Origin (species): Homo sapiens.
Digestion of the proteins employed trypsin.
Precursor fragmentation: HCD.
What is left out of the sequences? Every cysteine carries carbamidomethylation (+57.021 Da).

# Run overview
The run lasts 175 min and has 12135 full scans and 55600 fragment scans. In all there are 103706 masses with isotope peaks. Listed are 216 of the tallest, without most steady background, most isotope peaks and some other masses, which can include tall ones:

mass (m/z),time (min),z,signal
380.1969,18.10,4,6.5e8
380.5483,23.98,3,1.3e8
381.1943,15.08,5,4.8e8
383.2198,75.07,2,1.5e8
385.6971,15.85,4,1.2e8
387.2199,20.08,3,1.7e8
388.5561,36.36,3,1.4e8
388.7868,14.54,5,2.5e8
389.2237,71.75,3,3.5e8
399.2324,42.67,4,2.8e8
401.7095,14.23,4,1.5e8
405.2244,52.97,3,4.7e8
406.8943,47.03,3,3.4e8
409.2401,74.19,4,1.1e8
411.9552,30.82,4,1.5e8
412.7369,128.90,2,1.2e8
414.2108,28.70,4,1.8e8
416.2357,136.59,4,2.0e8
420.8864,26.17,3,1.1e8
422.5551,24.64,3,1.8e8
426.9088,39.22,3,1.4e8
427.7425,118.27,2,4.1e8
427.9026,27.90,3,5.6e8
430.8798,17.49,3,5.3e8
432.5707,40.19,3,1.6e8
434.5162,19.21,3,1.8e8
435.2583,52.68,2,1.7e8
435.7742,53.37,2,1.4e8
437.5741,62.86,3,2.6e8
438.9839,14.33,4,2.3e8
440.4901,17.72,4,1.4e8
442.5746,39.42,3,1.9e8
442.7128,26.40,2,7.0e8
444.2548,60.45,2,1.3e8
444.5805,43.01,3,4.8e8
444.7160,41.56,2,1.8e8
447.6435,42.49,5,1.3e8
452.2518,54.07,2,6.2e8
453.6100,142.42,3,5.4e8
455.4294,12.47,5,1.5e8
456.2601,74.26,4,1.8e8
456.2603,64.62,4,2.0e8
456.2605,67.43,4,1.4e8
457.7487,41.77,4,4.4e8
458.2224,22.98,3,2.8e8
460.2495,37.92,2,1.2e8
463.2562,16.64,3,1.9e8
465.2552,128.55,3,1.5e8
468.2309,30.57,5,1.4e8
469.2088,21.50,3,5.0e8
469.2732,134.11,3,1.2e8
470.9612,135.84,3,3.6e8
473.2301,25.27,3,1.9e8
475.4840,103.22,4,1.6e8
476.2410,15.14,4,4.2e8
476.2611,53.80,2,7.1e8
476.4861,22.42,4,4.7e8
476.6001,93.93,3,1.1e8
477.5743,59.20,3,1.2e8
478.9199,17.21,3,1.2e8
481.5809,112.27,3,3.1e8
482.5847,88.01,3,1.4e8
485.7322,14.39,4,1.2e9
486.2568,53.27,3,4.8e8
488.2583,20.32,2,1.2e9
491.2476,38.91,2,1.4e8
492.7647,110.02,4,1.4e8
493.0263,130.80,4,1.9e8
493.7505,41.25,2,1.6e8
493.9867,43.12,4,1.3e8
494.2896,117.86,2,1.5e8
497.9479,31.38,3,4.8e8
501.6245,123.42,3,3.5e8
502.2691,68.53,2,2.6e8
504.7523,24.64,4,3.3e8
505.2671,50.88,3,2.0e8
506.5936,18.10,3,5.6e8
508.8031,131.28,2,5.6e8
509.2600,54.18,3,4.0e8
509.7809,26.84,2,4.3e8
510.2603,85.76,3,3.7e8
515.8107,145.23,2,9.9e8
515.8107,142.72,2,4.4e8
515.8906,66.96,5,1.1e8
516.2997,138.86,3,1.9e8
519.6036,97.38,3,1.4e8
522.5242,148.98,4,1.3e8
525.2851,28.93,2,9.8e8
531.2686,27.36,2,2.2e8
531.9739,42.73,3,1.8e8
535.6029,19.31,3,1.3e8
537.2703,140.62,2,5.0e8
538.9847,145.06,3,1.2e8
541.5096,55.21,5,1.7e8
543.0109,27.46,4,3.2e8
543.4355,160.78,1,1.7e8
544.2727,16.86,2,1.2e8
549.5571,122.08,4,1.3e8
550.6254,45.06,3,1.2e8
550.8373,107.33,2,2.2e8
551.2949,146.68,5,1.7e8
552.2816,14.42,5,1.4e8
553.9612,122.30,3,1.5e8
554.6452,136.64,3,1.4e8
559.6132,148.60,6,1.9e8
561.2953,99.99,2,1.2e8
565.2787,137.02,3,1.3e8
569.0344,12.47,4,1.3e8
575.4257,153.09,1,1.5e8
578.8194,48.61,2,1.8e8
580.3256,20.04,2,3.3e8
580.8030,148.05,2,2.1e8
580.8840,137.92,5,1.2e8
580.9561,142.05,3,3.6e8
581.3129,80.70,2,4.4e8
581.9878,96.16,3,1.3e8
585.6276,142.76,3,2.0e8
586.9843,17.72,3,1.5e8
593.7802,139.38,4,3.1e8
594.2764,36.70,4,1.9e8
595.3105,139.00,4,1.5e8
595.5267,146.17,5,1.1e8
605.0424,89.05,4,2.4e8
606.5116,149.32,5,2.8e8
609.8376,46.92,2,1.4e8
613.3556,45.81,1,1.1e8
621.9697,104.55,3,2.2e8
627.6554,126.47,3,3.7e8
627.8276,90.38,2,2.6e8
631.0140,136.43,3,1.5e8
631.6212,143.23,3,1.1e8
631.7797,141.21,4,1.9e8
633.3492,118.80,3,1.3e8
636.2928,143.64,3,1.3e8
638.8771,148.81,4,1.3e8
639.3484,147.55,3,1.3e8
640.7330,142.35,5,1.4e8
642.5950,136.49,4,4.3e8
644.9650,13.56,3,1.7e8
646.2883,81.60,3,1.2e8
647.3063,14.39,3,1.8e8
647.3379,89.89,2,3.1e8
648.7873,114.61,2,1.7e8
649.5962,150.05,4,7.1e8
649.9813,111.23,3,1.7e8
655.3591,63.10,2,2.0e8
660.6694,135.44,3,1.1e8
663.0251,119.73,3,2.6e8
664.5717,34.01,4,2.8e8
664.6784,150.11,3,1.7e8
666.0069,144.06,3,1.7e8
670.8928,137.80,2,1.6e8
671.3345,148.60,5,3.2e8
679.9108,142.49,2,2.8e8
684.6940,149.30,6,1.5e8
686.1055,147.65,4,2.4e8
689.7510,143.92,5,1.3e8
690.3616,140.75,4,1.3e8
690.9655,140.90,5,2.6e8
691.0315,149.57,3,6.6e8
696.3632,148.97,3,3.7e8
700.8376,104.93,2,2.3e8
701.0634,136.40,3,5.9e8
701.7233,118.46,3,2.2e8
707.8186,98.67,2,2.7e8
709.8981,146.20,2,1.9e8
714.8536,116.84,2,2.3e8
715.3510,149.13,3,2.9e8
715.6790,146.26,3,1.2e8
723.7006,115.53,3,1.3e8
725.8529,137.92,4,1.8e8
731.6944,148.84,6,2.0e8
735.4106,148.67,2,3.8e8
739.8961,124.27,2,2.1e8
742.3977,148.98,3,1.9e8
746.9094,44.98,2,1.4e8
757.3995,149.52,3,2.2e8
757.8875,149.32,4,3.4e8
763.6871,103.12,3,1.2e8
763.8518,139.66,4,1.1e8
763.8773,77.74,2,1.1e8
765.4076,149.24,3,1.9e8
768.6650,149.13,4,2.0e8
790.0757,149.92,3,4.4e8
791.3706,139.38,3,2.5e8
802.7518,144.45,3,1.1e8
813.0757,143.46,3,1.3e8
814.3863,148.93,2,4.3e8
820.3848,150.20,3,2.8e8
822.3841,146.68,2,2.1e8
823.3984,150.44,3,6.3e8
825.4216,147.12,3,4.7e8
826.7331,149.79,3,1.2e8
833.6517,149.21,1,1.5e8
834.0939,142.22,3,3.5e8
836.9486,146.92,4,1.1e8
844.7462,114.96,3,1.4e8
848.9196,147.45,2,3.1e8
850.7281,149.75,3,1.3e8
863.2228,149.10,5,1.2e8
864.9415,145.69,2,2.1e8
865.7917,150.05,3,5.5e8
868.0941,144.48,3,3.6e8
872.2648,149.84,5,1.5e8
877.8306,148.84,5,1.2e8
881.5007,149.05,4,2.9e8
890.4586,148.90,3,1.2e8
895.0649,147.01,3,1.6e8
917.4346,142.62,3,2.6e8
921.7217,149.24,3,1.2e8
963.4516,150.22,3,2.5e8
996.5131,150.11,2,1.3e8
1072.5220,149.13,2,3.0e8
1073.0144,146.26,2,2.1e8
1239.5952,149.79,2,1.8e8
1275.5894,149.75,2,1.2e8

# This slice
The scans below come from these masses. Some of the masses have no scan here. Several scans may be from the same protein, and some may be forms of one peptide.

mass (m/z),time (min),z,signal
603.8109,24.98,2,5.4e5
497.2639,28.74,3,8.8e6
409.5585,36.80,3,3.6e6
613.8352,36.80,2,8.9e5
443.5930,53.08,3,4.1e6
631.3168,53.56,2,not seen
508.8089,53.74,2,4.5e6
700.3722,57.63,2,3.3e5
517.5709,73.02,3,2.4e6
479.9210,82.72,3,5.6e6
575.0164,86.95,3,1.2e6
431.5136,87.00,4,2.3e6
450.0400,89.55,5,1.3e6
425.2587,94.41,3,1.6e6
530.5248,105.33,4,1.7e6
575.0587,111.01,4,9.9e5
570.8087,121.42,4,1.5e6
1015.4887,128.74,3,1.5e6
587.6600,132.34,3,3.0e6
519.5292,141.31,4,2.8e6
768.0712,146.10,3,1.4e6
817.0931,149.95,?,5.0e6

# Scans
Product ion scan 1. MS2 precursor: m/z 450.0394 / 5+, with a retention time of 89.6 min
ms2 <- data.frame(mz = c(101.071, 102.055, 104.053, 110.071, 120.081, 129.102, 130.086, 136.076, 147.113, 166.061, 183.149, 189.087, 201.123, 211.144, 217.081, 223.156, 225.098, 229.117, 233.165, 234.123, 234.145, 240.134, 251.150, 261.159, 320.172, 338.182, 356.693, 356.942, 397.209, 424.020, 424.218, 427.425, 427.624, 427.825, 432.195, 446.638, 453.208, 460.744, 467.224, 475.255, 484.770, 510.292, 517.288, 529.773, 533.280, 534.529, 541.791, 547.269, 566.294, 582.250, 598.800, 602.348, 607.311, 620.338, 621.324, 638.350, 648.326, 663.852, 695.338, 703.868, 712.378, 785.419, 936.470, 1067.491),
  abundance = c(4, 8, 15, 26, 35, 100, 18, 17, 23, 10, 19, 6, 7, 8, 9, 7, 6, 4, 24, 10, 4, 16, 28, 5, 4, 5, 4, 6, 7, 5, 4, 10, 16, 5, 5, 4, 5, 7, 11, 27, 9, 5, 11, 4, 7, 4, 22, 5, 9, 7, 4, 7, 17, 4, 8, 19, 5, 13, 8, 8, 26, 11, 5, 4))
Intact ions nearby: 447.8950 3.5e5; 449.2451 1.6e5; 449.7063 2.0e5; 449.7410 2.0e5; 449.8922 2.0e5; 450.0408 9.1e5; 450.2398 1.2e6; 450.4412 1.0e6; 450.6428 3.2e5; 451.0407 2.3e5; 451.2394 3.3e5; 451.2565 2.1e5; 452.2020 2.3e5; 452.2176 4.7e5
Potential peptides: {"LHSEVEKPLMNFRENFKK": "very strong"}
Explained peaks: {"147.113": "y1 +K", "484.770": "y7 2+", "541.791": "y8 2+ +N", "607.311": "y9 2+ +M", "663.852": "y10 2+ +L", "712.378": "y11 2+ +P", "475.255": "y11 3+", "427.425": "y17 5+", "251.150": "b2 +LH", "338.182": "b3 +S", "467.224": "b4 +E", "566.294": "b5 +V", "695.338": "b6 +E", "460.744": "b8 2+ +KP", "517.288": "b9 2+ +L", "129.102": "y1-H2O", "130.086": "y1-NH3", "533.280": "y8-NH3 2+", "598.800": "y9-NH3 2+", "703.868": "y11-NH3 2+", "320.172": "b3-H2O", "223.156": "a2", "446.638": "parent-NH3 5+", "183.149": "int. PL-CO", "189.087": "int. SE-CO", "201.123": "int. EV-CO", "211.144": "int. PL", "217.081": "int. SE", "225.098": "int. HS", "229.117": "int. EV", "453.208": "int. HSEV", "102.055": "Imm-E", "104.053": "Imm-M", "110.071": "Imm-H", "120.081": "Imm-F", "427.624": "y17 5+ M+1", "427.825": "y17 5+ M+2"}

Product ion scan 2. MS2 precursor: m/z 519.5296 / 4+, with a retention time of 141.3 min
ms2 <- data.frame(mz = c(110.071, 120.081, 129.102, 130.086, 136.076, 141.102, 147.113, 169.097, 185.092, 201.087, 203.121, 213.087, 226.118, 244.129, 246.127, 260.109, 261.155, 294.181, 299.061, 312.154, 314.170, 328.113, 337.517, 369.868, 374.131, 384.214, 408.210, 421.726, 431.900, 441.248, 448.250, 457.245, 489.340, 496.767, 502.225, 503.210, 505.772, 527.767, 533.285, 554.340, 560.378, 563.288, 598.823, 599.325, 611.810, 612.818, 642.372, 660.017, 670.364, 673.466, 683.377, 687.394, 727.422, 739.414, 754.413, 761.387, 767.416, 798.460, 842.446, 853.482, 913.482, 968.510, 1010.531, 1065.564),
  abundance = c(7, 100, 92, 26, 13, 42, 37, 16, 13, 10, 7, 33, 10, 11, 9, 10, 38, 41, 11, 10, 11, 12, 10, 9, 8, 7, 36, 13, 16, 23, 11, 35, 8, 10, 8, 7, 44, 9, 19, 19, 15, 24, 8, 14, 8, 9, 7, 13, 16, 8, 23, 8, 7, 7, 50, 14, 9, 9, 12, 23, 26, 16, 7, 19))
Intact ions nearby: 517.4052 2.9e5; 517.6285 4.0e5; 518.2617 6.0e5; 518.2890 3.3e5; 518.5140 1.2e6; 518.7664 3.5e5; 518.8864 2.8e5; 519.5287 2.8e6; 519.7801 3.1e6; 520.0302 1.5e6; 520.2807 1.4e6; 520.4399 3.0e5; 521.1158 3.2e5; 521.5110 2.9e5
Potential peptides: {"PAGGRAGSLKDPDVAELFFK": "very strong"}
Explained peaks: {"147.113": "y1 +K", "294.181": "y2 +F", "441.248": "y3 +F", "683.377": "y5 +EL", "754.413": "y6 +A", "853.482": "y7 +V", "968.510": "y8 +D", "1065.564": "y9 +P", "533.285": "y9 2+", "660.017": "y19 3+", "169.097": "b2 +PA", "226.118": "b3 +G", "767.416": "b9", "384.214": "b9 2+", "1010.531": "b11 +KD", "505.772": "b11 2+", "337.517": "b11 3+", "369.868": "b12 3+ +P", "611.810": "b13 2+ +D", "408.210": "b13 3+", "761.387": "b16 2+ +VAE", "129.102": "y1-H2O", "130.086": "y1-NH3", "496.767": "b11-H2O 2+", "141.102": "a2", "185.092": "int. DP-CO", "201.087": "int. AE", "213.087": "int. DP", "244.129": "int. KD", "312.154": "int. PDV", "314.170": "int. AEL", "328.113": "int. DPD", "120.081": "Imm-F"}

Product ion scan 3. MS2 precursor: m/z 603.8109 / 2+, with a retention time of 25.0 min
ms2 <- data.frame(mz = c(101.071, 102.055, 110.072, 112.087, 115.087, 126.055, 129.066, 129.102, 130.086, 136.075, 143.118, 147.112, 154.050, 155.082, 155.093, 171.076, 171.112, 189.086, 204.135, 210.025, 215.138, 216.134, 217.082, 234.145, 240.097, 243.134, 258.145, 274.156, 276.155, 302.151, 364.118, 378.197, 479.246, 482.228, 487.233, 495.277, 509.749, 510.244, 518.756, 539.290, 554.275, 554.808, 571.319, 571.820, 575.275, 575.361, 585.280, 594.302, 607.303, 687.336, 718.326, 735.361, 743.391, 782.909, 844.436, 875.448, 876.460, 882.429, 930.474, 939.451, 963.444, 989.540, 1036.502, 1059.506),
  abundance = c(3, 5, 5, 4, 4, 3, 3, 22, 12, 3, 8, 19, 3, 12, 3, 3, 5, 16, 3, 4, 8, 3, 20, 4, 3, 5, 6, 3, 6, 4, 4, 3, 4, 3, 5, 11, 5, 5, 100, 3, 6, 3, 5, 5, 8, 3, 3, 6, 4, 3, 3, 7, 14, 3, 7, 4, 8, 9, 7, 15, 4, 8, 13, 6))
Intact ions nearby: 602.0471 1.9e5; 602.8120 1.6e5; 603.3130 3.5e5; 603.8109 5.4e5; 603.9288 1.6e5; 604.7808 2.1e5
Potential peptides: {"VAPGFQQTSGSK": "very strong"}
Explained peaks: {"147.112": "y1 +K", "234.145": "y2 +S", "378.197": "y4 +SG", "479.246": "y5 +T", "607.303": "y6 +Q", "735.361": "y7 +Q", "882.429": "y8 +F", "939.451": "y9 +G", "1036.502": "y10 +P", "518.756": "y10 2+", "554.275": "y11 2+ +A", "171.112": "b2 +VA", "129.102": "y1-H2O", "130.086": "y1-NH3", "216.134": "y2-H2O", "509.749": "y10-H2O 2+", "510.244": "y10-NH3 2+", "143.118": "a2", "155.082": "int. PG", "171.076": "int. TS-H2O", "189.086": "int. TS", "302.151": "int. PGF", "101.071": "Imm-Q"}

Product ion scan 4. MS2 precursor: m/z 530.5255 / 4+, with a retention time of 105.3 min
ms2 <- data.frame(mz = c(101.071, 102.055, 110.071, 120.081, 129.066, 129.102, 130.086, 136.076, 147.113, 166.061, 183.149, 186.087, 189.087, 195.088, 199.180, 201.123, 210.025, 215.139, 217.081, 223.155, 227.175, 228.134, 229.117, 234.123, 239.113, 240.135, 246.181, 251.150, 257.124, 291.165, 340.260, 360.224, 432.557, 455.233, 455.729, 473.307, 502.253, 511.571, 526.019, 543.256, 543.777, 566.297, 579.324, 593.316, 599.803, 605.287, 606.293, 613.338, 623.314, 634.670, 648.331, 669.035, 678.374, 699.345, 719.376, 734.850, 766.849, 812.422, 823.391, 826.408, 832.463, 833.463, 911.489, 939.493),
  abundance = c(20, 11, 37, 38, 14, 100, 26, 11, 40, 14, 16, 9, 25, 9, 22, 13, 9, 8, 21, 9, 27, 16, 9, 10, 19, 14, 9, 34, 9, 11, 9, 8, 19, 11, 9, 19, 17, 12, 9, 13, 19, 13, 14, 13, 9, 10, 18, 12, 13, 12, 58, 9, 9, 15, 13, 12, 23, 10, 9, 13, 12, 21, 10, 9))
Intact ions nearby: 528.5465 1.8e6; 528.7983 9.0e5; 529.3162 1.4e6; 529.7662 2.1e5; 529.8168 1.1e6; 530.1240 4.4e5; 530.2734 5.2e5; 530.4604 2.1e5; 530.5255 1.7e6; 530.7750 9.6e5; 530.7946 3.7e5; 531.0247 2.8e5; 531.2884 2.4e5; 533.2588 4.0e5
Potential peptides: {"LHSEVEKPLMNFRENFK picked at isotope +1": "strong", "SEM[Oxidation]ARHLREYQDLLNVK picked at isotope +1": "very weak"}
Another sequence also explains some of the peaks.
Explained peaks for the leading candidate: {"147.113": "y1 +K", "543.256": "y8 2+", "599.803": "y9 2+ +L", "648.331": "y10 2+ +P", "432.557": "y10 3+", "623.314": "y15 3+", "251.150": "b2 +LH", "566.297": "b5 +SEV", "129.102": "y1-H2O", "130.086": "y1-NH3", "223.155": "a2", "526.019": "parent-NH3 4+", "102.055": "Imm-E", "110.071": "Imm-H", "120.081": "Imm-F"}

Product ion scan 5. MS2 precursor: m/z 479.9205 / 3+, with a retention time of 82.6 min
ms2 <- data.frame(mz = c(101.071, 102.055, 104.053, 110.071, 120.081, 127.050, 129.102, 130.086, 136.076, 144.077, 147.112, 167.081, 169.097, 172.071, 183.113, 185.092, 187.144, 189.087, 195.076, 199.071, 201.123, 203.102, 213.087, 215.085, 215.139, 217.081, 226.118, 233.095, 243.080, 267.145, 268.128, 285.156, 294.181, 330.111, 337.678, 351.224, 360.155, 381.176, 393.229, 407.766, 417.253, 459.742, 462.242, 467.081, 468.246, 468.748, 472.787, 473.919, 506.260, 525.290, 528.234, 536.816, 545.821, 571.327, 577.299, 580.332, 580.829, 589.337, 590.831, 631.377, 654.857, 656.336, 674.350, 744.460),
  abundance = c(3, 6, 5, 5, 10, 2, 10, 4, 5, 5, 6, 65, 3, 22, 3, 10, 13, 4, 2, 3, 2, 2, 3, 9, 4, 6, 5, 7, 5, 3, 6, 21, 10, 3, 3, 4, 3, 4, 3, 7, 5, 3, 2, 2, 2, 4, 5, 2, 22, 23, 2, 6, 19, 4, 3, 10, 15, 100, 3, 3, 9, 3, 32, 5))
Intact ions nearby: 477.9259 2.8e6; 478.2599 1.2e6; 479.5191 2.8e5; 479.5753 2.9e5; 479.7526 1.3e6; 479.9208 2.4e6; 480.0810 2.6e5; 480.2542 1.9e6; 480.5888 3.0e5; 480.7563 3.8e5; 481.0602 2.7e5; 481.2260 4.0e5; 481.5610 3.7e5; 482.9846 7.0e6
Potential peptides: {"EMSEFIRERIK": "very strong"}
Explained peaks: {"147.112": "y1 +K", "351.224": "y5 2+", "407.766": "y6 2+ +I", "545.821": "y8 2+ +EF", "589.337": "y9 2+ +S", "393.229": "y9 3+", "654.857": "y10 2+ +M", "129.102": "y1-H2O", "130.086": "y1-NH3", "472.787": "y7-NH3 2+", "536.816": "y8-H2O 2+", "580.332": "y9-H2O 2+", "580.829": "y9-NH3 2+", "243.080": "b2-H2O", "330.111": "b3-H2O", "102.055": "a1", "233.095": "a2", "473.919": "parent-H2O 3+", "104.053": "Imm-M", "120.081": "Imm-F"}

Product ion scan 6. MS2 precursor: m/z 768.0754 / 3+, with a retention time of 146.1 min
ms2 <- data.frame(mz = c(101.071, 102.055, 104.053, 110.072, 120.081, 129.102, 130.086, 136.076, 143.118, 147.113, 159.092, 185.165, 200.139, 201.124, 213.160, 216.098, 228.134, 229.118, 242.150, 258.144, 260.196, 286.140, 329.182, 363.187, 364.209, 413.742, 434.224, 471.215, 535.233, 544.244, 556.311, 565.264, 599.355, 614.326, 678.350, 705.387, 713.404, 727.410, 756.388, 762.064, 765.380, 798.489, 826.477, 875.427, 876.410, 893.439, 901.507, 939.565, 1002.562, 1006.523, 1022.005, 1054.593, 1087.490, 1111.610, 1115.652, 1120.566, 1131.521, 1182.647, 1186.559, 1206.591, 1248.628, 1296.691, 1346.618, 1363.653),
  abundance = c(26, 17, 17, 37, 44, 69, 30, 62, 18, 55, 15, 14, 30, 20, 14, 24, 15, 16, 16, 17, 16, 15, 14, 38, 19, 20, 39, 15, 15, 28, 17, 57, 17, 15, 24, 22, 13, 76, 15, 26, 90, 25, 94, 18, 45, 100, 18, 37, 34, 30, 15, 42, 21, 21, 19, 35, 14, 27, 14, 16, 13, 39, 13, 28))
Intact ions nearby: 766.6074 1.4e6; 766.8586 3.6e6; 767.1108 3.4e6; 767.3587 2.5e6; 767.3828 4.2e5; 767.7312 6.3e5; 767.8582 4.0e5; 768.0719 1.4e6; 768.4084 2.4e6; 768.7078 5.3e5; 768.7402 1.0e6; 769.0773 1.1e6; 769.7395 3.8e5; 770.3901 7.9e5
Potential peptides: {"LSRELQVLDGANIQSIMASEK": "very strong"}
Explained peaks: {"147.113": "y1 +K", "363.187": "y3 +SE", "434.224": "y4 +A", "565.264": "y5 +M", "678.350": "y6 +I", "765.380": "y7 +S", "893.439": "y8 +Q", "1006.523": "y9 +I", "1120.566": "y10 +N", "1248.628": "y12 +GA", "1363.653": "y13 +D", "201.124": "b2 +LS", "599.355": "b5 +REL", "727.410": "b6 +Q", "364.209": "b6 2+", "826.477": "b7 +V", "413.742": "b7 2+", "939.565": "b8 +L", "1054.593": "b9 +D", "1111.610": "b10 +G", "556.311": "b10 2+", "1182.647": "b11 +A", "1296.691": "b12 +N", "705.387": "b13 2+ +I", "129.102": "y1-H2O", "130.086": "y1-NH3", "258.144": "y2-H2O", "875.427": "y8-H2O", "876.410": "y8-NH3", "1346.618": "y13-NH3", "762.064": "parent-H2O 3+", "185.165": "int. VL-CO", "200.139": "int. QV-CO", "213.160": "int. VL", "216.098": "int. QS", "228.134": "int. QV", "229.118": "int. LD", "242.150": "int. LQ", "286.140": "int. LDG", "329.182": "int. IQS", "101.071": "Imm-Q", "102.055": "Imm-E", "104.053": "Imm-M"}

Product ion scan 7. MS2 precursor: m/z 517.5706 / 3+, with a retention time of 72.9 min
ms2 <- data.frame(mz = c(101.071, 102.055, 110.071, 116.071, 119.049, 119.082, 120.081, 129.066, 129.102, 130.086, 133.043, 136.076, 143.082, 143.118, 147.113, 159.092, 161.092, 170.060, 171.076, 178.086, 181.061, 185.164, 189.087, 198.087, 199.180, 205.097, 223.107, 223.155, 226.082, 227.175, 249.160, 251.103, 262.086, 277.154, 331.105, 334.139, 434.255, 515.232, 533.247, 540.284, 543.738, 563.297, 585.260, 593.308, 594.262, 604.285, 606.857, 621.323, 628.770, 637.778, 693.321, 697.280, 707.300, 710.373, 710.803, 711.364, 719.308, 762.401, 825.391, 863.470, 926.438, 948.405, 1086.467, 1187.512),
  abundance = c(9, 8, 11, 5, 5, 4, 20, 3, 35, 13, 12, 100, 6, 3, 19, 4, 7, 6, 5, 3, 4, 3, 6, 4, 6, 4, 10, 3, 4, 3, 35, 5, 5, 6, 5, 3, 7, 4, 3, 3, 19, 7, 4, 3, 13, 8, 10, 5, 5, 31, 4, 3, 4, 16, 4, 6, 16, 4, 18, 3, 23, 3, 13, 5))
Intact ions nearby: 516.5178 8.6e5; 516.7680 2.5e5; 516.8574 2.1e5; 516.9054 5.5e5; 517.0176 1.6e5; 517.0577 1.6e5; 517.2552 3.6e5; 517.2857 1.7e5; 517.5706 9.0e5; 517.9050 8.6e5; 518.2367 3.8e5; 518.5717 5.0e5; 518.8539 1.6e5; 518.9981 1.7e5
Potential peptides: {"IYSTCTDFERMK": "very strong"}
Explained peaks: {"147.113": "y1 +K", "434.255": "y3 +RM", "563.297": "y4 +E", "825.391": "y6 +DF", "926.438": "y7 +T", "1086.467": "y8 +C", "543.738": "y8 2+", "1187.512": "y9 +T", "594.262": "y9 2+", "637.778": "y10 2+ +S", "719.308": "y11 2+ +Y", "277.154": "b2 +IY", "129.102": "y1-H2O", "130.086": "y1-NH3", "585.260": "y9-H2O 2+", "710.803": "y11-NH3 2+", "628.770": "b10-NH3 2+", "249.160": "a2", "161.092": "int. ST-CO", "171.076": "int. ST-H2O", "189.087": "int. ST", "223.107": "int. YS-CO", "251.103": "int. YS", "262.086": "int. TC", "102.055": "Imm-E", "120.081": "Imm-F", "133.043": "Imm-C(cam)", "136.076": "Imm-Y"}

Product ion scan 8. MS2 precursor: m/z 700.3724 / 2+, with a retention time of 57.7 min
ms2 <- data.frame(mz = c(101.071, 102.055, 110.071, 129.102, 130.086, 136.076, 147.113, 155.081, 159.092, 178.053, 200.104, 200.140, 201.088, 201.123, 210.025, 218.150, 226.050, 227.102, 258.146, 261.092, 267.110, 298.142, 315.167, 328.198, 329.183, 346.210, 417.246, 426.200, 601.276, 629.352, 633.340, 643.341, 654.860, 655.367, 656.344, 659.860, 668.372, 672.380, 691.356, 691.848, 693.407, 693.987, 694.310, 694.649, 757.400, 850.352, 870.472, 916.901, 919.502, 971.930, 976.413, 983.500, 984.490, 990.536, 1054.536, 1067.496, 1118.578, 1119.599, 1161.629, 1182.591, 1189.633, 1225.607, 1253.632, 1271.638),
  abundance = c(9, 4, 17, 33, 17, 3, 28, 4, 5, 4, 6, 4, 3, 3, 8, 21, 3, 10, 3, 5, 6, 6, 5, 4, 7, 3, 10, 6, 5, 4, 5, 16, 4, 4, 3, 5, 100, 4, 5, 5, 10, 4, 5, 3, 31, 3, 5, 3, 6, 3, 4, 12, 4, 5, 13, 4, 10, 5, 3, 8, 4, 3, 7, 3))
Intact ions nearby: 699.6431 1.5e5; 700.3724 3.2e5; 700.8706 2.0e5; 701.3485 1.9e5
Potential peptides: {"[Acetyl]-AM[Oxidation]LRVQPEAQAK": "very strong"}
Explained peaks: {"147.113": "y1 +K", "218.150": "y2 +A", "346.210": "y3 +Q", "417.246": "y4 +A", "643.341": "y6 +PE", "870.472": "y8 +VQ", "261.092": "b2 +[Acetyl]-AM[Oxidation]", "629.352": "b5 +LRV", "757.400": "b6 +Q", "983.500": "b8 +PE", "1054.536": "b9 +A", "1182.591": "b10 +Q", "1253.632": "b11 +A", "129.102": "y1-H2O", "130.086": "y1-NH3", "200.140": "y2-H2O", "201.123": "y2-NH3", "328.198": "y3-H2O", "329.183": "y3-NH3", "693.407": "b6-CH4SO", "919.502": "b8-CH4SO", "990.536": "b9-CH4SO", "1189.633": "b11-CH4SO", "668.372": "parent-CH4SO 2+", "691.356": "parent-H2O 2+", "298.142": "int. PEA", "426.200": "int. QPEA", "101.071": "Imm-Q", "102.055": "Imm-E"}

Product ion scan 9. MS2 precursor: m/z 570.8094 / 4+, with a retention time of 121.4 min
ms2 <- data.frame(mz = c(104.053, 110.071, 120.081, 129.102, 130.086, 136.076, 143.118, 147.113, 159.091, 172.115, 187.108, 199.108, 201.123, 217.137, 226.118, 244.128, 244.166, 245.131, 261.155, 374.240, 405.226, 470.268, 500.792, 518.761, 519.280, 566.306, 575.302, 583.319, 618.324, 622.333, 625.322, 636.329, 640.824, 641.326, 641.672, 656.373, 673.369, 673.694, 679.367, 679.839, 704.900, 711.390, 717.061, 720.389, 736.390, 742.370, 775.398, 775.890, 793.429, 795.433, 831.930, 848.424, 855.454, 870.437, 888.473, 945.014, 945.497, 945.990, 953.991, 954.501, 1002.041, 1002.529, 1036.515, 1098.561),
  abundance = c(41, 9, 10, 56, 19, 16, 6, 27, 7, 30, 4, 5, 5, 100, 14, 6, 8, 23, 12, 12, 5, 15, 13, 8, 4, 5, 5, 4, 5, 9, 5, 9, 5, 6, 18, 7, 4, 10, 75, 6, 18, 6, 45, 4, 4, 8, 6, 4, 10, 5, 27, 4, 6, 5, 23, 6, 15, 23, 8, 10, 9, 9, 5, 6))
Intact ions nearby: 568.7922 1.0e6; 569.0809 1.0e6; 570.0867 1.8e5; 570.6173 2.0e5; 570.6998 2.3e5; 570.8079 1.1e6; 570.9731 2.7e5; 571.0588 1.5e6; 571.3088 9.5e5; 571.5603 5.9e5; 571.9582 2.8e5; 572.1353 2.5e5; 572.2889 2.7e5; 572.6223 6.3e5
Potential peptides: {"MLLARHSLDQDLLREDLNK": "very strong"}
Explained peaks: {"147.113": "y1 +K", "261.155": "y2 +N", "374.240": "y3 +L", "500.792": "y8 2+", "622.333": "y10 2+ +QD", "736.390": "y12 2+ +LD", "641.672": "y16 3+", "679.367": "y17 3+ +L", "717.061": "y18 3+ +L", "245.131": "b2 +ML", "405.226": "b7 2+", "519.280": "b9 2+ +LD", "640.824": "b11 2+ +QD", "953.991": "b16 2+", "636.329": "b16 3+", "129.102": "y1-H2O", "130.086": "y1-NH3", "244.128": "y2-NH3", "217.137": "a2", "566.306": "parent-H2O 4+", "201.123": "int. SL", "104.053": "Imm-M", "110.071": "Imm-H", "641.326": "b11 2+ M+1", "954.501": "b16 2+ M+1"}

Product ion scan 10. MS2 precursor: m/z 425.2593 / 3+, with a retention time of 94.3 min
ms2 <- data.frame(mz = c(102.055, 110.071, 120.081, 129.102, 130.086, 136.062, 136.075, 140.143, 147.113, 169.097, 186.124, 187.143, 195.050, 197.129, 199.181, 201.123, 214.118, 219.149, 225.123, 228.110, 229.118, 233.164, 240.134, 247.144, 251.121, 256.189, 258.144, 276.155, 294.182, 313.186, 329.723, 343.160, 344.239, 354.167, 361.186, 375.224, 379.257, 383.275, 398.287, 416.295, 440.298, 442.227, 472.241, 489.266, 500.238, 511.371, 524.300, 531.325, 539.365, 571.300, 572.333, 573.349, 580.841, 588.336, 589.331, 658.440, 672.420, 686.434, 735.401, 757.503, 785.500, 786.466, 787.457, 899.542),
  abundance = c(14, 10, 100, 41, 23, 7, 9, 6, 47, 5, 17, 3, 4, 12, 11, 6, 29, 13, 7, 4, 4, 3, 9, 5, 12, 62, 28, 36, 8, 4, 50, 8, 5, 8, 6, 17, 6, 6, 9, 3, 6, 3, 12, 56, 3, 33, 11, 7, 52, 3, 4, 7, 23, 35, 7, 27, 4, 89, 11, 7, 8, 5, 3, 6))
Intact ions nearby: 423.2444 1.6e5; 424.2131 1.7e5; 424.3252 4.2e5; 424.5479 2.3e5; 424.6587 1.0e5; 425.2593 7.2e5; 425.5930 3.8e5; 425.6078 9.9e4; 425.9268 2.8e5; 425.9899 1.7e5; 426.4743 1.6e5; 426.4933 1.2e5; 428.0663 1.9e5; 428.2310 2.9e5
Potential peptides: {"LIRGVFVNVEK": "very strong"}
Explained peaks: {"147.113": "y1 +K", "276.155": "y2 +E", "375.224": "y3 +V", "489.266": "y4 +N", "588.336": "y5 +V", "735.401": "y6 +F", "524.300": "y9 2+ +RGV", "580.841": "y10 2+ +I", "383.275": "b3 +LIR", "440.298": "b4 +G", "539.365": "b5 +V", "686.434": "b6 +F", "785.500": "b7 +V", "899.542": "b8 +N", "129.102": "y1-H2O", "130.086": "y1-NH3", "258.144": "y2-H2O", "472.241": "y4-NH3", "572.333": "y10-NH3 2+", "199.181": "a2", "511.371": "a5", "658.440": "a6", "757.503": "a7", "186.124": "int. VN-CO", "201.123": "int. VE-CO", "214.118": "int. VN", "219.149": "int. VF-CO", "229.118": "int. VE", "247.144": "int. VF", "313.186": "int. VNV", "343.160": "int. NVE", "361.186": "int. FVN", "442.227": "int. VNVE", "102.055": "Imm-E", "120.081": "Imm-F"}

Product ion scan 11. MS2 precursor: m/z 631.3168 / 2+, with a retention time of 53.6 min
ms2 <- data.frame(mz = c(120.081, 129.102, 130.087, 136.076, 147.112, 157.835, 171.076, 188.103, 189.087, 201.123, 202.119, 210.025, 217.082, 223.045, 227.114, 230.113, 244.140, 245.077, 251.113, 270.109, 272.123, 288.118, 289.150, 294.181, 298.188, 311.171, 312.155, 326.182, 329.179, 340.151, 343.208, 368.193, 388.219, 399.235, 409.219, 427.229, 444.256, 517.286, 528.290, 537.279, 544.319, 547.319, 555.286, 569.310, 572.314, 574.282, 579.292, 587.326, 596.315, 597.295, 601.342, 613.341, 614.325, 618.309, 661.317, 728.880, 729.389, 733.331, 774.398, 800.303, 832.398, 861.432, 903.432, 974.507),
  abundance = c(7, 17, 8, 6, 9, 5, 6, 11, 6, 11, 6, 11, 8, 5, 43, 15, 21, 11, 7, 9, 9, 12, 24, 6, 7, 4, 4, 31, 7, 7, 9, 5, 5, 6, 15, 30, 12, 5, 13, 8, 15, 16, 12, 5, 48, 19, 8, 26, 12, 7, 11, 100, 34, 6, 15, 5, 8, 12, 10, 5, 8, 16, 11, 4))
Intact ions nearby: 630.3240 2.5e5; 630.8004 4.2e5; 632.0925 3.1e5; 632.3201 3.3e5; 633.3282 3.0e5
Potential peptides: {"ATDLSLSPGGESK": "strong"}
Explained peaks: {"147.112": "y1 +K", "574.282": "y6", "661.317": "y7 +S", "774.398": "y8 +L", "861.432": "y9 +S", "974.507": "y10 +L", "288.118": "b3 +ATD", "129.102": "y1-H2O", "130.087": "y1-NH3", "270.109": "b3-H2O"}

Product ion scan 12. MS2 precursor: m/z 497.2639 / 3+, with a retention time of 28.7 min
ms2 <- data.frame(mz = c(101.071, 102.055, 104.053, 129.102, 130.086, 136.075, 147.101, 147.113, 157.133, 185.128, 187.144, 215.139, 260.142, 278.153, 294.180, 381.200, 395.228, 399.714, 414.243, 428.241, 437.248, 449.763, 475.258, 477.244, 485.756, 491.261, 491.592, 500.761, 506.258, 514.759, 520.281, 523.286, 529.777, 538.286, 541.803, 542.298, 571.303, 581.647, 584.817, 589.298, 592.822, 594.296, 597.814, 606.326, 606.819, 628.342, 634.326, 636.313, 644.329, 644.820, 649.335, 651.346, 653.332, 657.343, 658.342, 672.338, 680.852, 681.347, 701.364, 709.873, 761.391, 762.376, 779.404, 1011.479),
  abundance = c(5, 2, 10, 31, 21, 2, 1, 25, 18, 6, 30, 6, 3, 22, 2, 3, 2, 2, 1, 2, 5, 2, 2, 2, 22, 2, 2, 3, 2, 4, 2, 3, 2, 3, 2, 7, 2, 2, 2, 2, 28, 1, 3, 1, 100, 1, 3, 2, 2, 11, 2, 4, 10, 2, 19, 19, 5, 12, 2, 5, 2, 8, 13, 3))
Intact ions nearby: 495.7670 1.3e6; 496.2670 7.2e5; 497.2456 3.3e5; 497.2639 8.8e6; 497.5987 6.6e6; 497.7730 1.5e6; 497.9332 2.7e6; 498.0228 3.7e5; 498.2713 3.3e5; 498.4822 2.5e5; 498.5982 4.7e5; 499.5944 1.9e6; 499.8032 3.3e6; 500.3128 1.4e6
Potential peptides: {"ALTERQRDLEMK": "very strong"}
Explained peaks: {"147.113": "y1 +K", "278.153": "y2 +M", "520.281": "y4 +LE", "538.286": "y8 2+", "653.332": "y10 2+ +TE", "709.873": "y11 2+ +L", "185.128": "b2 +AL", "428.241": "b7 2+", "485.756": "b8 2+ +D", "542.298": "b9 2+ +L", "606.819": "b10 2+ +E", "672.338": "b11 2+ +M", "129.102": "y1-H2O", "130.086": "y1-NH3", "260.142": "y2-H2O", "529.777": "y8-NH3 2+", "594.296": "y9-NH3 2+", "644.329": "y10-H2O 2+", "644.820": "y10-NH3 2+", "701.364": "y11-NH3 2+", "477.244": "b8-NH3 2+", "597.814": "b10-H2O 2+", "157.133": "a2", "491.261": "parent-H2O 3+", "491.592": "parent-NH3 3+", "101.071": "Imm-Q", "102.055": "Imm-E", "104.053": "Imm-M"}
Probably mixed in: TLQQQTFK, 2+, precursor 497.27. Ions: b2 215.139, y2 294.180, y3 395.228, y4 523.286, y5 651.346, y6 779.404

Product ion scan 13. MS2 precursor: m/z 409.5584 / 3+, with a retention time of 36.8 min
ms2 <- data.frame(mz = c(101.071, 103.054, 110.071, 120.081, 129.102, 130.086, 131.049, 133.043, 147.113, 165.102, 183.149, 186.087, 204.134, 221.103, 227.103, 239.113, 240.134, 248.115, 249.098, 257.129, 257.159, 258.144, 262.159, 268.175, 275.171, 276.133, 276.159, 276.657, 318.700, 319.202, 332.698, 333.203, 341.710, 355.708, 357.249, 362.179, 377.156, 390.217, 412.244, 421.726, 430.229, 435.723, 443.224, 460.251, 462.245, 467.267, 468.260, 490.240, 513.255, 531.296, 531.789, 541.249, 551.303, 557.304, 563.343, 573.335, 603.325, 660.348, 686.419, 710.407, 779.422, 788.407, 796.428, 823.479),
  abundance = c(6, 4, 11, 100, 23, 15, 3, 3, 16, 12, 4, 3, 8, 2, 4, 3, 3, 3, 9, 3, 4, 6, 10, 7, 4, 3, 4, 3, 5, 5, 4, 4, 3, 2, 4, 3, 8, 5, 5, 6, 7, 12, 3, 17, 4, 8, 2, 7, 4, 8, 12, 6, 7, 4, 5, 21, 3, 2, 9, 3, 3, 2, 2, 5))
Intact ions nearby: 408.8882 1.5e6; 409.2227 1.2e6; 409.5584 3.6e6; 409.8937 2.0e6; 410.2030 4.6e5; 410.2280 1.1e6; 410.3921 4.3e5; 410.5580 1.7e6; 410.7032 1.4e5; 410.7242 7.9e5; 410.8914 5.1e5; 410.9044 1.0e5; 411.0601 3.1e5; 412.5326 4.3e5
Potential peptides: {"FQQHILGQQK": "very strong"}
Explained peaks: {"147.113": "y1 +K", "275.171": "y2 +Q", "460.251": "y4 +GQ", "573.335": "y5 +L", "686.419": "y6 +I", "823.479": "y7 +H", "412.244": "y7 2+", "276.133": "b2 +FQ", "541.249": "b4 +QH", "129.102": "y1-H2O", "130.086": "y1-NH3", "257.159": "y2-H2O", "258.144": "y2-NH3", "443.224": "y4-NH3", "531.789": "y9-NH3 2+", "513.255": "a4", "186.087": "int. GQ", "101.071": "Imm-Q", "110.071": "Imm-H", "120.081": "Imm-F"}

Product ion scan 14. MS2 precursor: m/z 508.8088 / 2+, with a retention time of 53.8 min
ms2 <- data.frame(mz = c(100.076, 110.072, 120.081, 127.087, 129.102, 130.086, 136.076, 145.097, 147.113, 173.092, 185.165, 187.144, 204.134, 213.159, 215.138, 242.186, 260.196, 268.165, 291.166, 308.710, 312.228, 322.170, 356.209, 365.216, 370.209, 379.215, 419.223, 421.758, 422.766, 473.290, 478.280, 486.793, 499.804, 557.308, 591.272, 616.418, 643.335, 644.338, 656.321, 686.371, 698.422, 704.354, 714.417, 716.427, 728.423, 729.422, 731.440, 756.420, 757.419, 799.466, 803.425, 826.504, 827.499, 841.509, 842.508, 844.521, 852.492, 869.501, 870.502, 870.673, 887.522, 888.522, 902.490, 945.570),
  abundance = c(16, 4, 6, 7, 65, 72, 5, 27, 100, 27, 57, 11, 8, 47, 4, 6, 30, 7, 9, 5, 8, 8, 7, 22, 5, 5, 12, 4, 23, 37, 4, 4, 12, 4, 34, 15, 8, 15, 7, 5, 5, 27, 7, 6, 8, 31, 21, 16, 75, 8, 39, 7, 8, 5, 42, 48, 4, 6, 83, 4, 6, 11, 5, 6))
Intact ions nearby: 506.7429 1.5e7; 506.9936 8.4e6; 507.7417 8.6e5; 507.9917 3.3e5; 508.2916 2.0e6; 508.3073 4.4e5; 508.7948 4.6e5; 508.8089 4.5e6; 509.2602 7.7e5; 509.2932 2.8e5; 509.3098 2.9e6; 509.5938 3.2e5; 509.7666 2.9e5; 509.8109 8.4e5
Potential peptides: {"ATLDRSLLK": "very strong"}
Explained peaks: {"147.113": "y1 +K", "260.196": "y2 +L", "616.418": "y5 +RSL", "308.710": "y5 2+", "731.440": "y6 +D", "844.521": "y7 +L", "422.766": "y7 2+", "945.570": "y8 +T", "473.290": "y8 2+", "173.092": "b2 +AT", "557.308": "b5 +LDR", "644.338": "b6 +S", "757.419": "b7 +L", "379.215": "b7 2+", "870.502": "b8 +L", "129.102": "y1-H2O", "130.086": "y1-NH3", "242.186": "y2-H2O", "714.417": "y6-NH3", "827.499": "y7-NH3", "268.165": "b3-H2O", "370.209": "b7-H2O 2+", "852.492": "b8-H2O", "145.097": "a2", "729.422": "a7", "842.508": "a8", "499.804": "parent-H2O 2+", "187.144": "int. TL-CO", "215.138": "int. TL"}
Probably mixed in: IVVLGDGASGK, 2+, precursor 508.29. Ions: y2 204.134, b2 213.159, y3 291.166, b3 312.228, y5 419.223, y7 591.272, y8 704.354, y9 803.425, y10 902.490

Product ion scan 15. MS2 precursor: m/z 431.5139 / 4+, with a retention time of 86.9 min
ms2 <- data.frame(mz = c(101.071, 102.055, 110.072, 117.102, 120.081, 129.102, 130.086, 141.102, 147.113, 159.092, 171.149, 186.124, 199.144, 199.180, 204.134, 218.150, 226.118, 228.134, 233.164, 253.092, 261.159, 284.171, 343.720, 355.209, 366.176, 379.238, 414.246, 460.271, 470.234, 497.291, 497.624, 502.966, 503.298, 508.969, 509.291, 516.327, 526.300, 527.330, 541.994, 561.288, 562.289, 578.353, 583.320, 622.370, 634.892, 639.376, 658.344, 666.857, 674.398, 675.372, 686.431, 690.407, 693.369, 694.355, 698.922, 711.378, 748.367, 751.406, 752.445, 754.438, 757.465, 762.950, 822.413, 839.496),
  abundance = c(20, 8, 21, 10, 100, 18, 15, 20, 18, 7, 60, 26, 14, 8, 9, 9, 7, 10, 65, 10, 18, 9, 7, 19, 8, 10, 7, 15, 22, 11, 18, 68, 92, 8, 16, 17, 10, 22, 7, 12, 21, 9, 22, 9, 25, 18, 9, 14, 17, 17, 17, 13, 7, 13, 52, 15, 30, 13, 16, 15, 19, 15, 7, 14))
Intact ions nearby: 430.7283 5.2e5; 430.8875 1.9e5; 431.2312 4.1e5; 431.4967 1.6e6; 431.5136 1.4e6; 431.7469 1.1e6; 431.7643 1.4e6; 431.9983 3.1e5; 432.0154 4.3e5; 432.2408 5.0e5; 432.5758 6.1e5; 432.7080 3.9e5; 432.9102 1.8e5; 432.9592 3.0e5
Potential peptides: {"VVQQLRLEAGLNRVK": "very strong"}
Explained peaks: {"147.113": "y1 +K", "516.327": "y4 +NRV", "686.431": "y6 +GL", "343.720": "y6 2+", "757.465": "y7 +A", "379.238": "y7 2+", "578.353": "y10 2+ +RLE", "634.892": "y11 2+ +L", "698.922": "y12 2+ +Q", "762.950": "y13 2+ +Q", "508.969": "y13 3+", "541.994": "y14 3+ +V", "199.144": "b2 +VV", "129.102": "y1-H2O", "130.086": "y1-NH3", "690.407": "y12-NH3 2+", "754.438": "y13-NH3 2+", "171.149": "a2", "101.071": "Imm-Q", "102.055": "Imm-E"}
Probably mixed in: LFIIRGSPQQIDHAK, 4+, precursor 431.50. Ions: y2 218.150, b2 261.159, y3 355.209, y4 470.234, y5 583.320, y6 711.378

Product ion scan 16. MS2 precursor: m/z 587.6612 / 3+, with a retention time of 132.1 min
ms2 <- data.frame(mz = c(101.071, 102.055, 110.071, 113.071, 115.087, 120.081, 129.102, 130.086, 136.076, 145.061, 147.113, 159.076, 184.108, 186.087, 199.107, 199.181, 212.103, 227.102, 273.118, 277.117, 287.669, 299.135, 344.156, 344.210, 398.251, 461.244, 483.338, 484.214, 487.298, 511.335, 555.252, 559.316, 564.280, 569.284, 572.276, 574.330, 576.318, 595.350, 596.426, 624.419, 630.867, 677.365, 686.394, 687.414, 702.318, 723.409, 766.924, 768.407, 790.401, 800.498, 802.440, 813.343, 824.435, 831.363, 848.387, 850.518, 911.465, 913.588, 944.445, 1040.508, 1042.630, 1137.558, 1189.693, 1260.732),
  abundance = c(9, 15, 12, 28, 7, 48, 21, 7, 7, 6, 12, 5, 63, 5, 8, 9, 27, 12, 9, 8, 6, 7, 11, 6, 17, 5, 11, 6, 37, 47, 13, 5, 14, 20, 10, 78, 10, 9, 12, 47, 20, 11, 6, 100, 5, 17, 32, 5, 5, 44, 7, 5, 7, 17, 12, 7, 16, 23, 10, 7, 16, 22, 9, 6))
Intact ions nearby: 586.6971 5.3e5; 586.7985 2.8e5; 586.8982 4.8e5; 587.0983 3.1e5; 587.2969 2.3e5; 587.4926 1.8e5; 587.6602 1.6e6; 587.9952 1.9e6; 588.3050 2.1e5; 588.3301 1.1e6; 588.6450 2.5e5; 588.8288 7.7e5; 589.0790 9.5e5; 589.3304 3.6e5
Potential peptides: {"RLQLLPESFICKEK": "very strong"}
Explained peaks: {"147.113": "y1 +K", "564.280": "y4 +CKE", "677.365": "y5 +I", "824.435": "y6 +F", "911.465": "y7 +S", "1040.508": "y8 +E", "1137.558": "y9 +P", "569.284": "y9 2+", "398.251": "b3 +RLQ", "511.335": "b4 +L", "624.419": "b5 +L", "850.518": "b7 +PE", "129.102": "y1-H2O", "130.086": "y1-NH3", "483.338": "a4", "596.426": "a5", "101.071": "Imm-Q", "102.055": "Imm-E", "120.081": "Imm-F"}

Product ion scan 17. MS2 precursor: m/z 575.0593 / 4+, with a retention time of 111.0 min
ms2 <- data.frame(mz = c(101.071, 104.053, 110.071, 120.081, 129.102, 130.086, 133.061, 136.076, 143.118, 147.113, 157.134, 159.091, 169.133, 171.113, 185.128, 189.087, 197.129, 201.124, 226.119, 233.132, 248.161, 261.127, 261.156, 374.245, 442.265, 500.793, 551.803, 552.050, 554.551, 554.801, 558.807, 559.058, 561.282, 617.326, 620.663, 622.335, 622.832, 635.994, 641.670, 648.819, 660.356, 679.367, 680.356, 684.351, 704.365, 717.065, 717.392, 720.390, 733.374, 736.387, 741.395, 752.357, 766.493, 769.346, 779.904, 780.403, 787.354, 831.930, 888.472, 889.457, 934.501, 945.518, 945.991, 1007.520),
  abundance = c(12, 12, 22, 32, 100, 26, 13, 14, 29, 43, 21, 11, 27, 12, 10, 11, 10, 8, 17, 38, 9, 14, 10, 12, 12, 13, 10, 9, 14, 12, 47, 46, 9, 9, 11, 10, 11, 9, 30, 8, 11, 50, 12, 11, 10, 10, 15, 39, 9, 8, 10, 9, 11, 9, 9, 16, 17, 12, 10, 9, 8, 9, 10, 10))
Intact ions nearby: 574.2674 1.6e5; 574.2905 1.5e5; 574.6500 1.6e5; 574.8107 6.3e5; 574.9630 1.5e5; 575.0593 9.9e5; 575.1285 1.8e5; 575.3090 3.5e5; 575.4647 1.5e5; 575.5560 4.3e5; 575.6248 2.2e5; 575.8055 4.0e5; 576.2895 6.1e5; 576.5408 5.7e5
Potential peptides: {"M[Oxidation]LLARHSLDQDLLREDLNK picked at isotope +1": "very strong"}
Explained peaks: {"147.113": "y1 +K", "261.156": "y2 +N", "374.245": "y3 +L", "500.793": "y8 2+", "622.335": "y10 2+ +QD", "736.387": "y12 2+ +LD", "779.904": "y13 2+ +S", "717.065": "y18 3+", "261.127": "b2 +M[Oxidation]L", "648.819": "b11 2+", "641.670": "b16 3+", "679.367": "b17 3+ +L", "129.102": "y1-H2O", "130.086": "y1-NH3", "197.129": "b2-CH4SO", "720.390": "b6-H2O", "233.132": "a2", "558.807": "parent-CH4SO 4+", "101.071": "Imm-Q", "104.053": "Imm-M", "110.071": "Imm-H", "559.058": "parent-CH4SO 4+ M+1", "622.832": "y10 2+ M+1", "780.403": "y13 2+ M+1"}

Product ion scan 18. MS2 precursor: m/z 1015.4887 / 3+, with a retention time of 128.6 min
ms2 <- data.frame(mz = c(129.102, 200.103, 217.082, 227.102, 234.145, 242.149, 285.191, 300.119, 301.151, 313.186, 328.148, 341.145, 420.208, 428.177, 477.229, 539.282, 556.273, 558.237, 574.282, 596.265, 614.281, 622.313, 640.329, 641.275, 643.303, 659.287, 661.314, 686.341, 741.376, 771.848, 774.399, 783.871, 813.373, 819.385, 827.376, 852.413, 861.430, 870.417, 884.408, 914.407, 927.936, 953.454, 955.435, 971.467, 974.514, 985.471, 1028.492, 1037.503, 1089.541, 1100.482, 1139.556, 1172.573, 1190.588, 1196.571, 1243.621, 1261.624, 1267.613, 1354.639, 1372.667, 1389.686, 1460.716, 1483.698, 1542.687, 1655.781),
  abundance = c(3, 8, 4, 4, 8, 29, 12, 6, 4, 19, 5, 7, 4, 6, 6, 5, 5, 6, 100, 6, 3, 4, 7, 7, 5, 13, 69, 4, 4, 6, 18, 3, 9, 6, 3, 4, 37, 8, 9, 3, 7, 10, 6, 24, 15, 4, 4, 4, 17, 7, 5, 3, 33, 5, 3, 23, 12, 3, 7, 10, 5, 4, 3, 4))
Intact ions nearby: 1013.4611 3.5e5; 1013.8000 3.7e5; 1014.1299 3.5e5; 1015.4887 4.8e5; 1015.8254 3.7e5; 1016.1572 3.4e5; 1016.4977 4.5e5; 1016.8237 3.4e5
Compared with scan 11, the neutral mass is about 1782.83 Da heavier. Shared peaks include scan 11's y6, y7, y8, y9 and y10.
Potential peptides: {"AGLAPETTETPAGASETAQATDLSLSPGGESK": "very strong"}
Explained peaks: {"234.145": "y2 +SK", "420.208": "y4 +GE", "477.229": "y5 +G", "574.282": "y6 +P", "661.314": "y7 +S", "774.399": "y8 +L", "861.430": "y9 +S", "974.514": "y10 +L", "1089.541": "y11 +D", "1190.588": "y12 +T", "1261.624": "y13 +A", "1389.686": "y14 +Q", "1460.716": "y15 +A", "953.454": "y20 2+", "1037.503": "y22 2+ +PA", "242.149": "b3 +AGL", "313.186": "b4 +A", "539.282": "b6 +PE", "640.329": "b7 +T", "741.376": "b8 +T", "870.417": "b9 +E", "971.467": "b10 +T", "1139.556": "b12 +PA", "1196.571": "b13 +G", "1267.613": "b14 +A", "1354.639": "b15 +S", "1483.698": "b16 +E", "1655.781": "b18 +TA", "129.102": "y1-H2O", "556.273": "y6-H2O", "643.303": "y7-H2O", "1172.573": "y12-H2O", "1243.621": "y13-H2O", "1372.667": "y14-NH3", "686.341": "y14-H2O 2+", "1028.492": "y22-H2O 2+", "622.313": "b7-H2O", "852.413": "b9-H2O", "285.191": "a4", "200.103": "int. AQ", "217.082": "int. SE", "227.102": "int. PE", "301.151": "int. TAQ", "328.148": "int. PET", "341.145": "int. PGGE", "428.177": "int. PGGES", "558.237": "int. PETTE", "659.287": "int. PETTET"}

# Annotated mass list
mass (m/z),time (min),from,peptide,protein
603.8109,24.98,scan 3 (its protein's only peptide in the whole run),VAPGFQQTSGSK,GDPD5 (rests on one peptide)
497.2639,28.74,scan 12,ALTERQRDLEMK,GAS7
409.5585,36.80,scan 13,FQQHILGQQK,TAOK2
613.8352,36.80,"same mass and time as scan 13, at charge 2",FQQHILGQQK,TAOK2
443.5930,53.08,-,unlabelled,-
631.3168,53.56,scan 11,ATDLSLSPGGESK,PRRT2
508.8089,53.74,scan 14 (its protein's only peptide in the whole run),ATLDRSLLK,TST (rests on one peptide)
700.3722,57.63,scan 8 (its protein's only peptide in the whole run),[Acetyl]-AM[Oxidation]LRVQPEAQAK,PSME1 (rests on one peptide)
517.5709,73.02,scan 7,IYSTCTDFERMK,DNAJC6
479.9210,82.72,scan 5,EMSEFIRERIK,GAS7
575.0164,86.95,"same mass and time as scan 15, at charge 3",VVQQLRLEAGLNRVK,GNG5
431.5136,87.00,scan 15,VVQQLRLEAGLNRVK,GNG5
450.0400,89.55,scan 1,LHSEVEKPLMNFRENFKK,GAS7
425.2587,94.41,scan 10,LIRGVFVNVEK,EXOC1
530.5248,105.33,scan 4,LHSEVEKPLMNFRENFK picked at isotope +1,GAS7
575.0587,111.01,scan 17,M[Oxidation]LLARHSLDQDLLREDLNK picked at isotope +1,TAOK2
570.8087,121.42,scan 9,MLLARHSLDQDLLREDLNK,TAOK2
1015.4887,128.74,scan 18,AGLAPETTETPAGASETAQATDLSLSPGGESK,PRRT2
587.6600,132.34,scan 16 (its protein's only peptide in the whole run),RLQLLPESFICKEK,FBXO7 (rests on one peptide)
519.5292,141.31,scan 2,PAGGRAGSLKDPDVAELFFK,TAOK2
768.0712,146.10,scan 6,LSRELQVLDGANIQSIMASEK,EXOC1
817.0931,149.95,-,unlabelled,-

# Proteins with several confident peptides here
- Scans 1, 4, 5 and 12: 4 peptides of Growth arrest-specific protein 7 (GAS7, O60861). These scans cover residues 236-246, 296-313 and 342-353 of its 476 residues.
- Scans 2, 9, 13 and 17: 3 peptides of Serine/threonine-protein kinase TAO2 (TAOK2, Q9UL54). These scans cover residues 2-21, 564-573 and 650-668 of its 1235 residues.
- Scans 6 and 10: 2 peptides of Exocyst complex component 1 (EXOC1, Q9NV70). These scans cover residues 192-212 and 705-715 of its 894 residues.
- Scans 11 and 18: 2 peptides of Proline-rich transmembrane protein 2 (PRRT2, Q7Z6L0). These scans cover residues 65-96 of its 340 residues.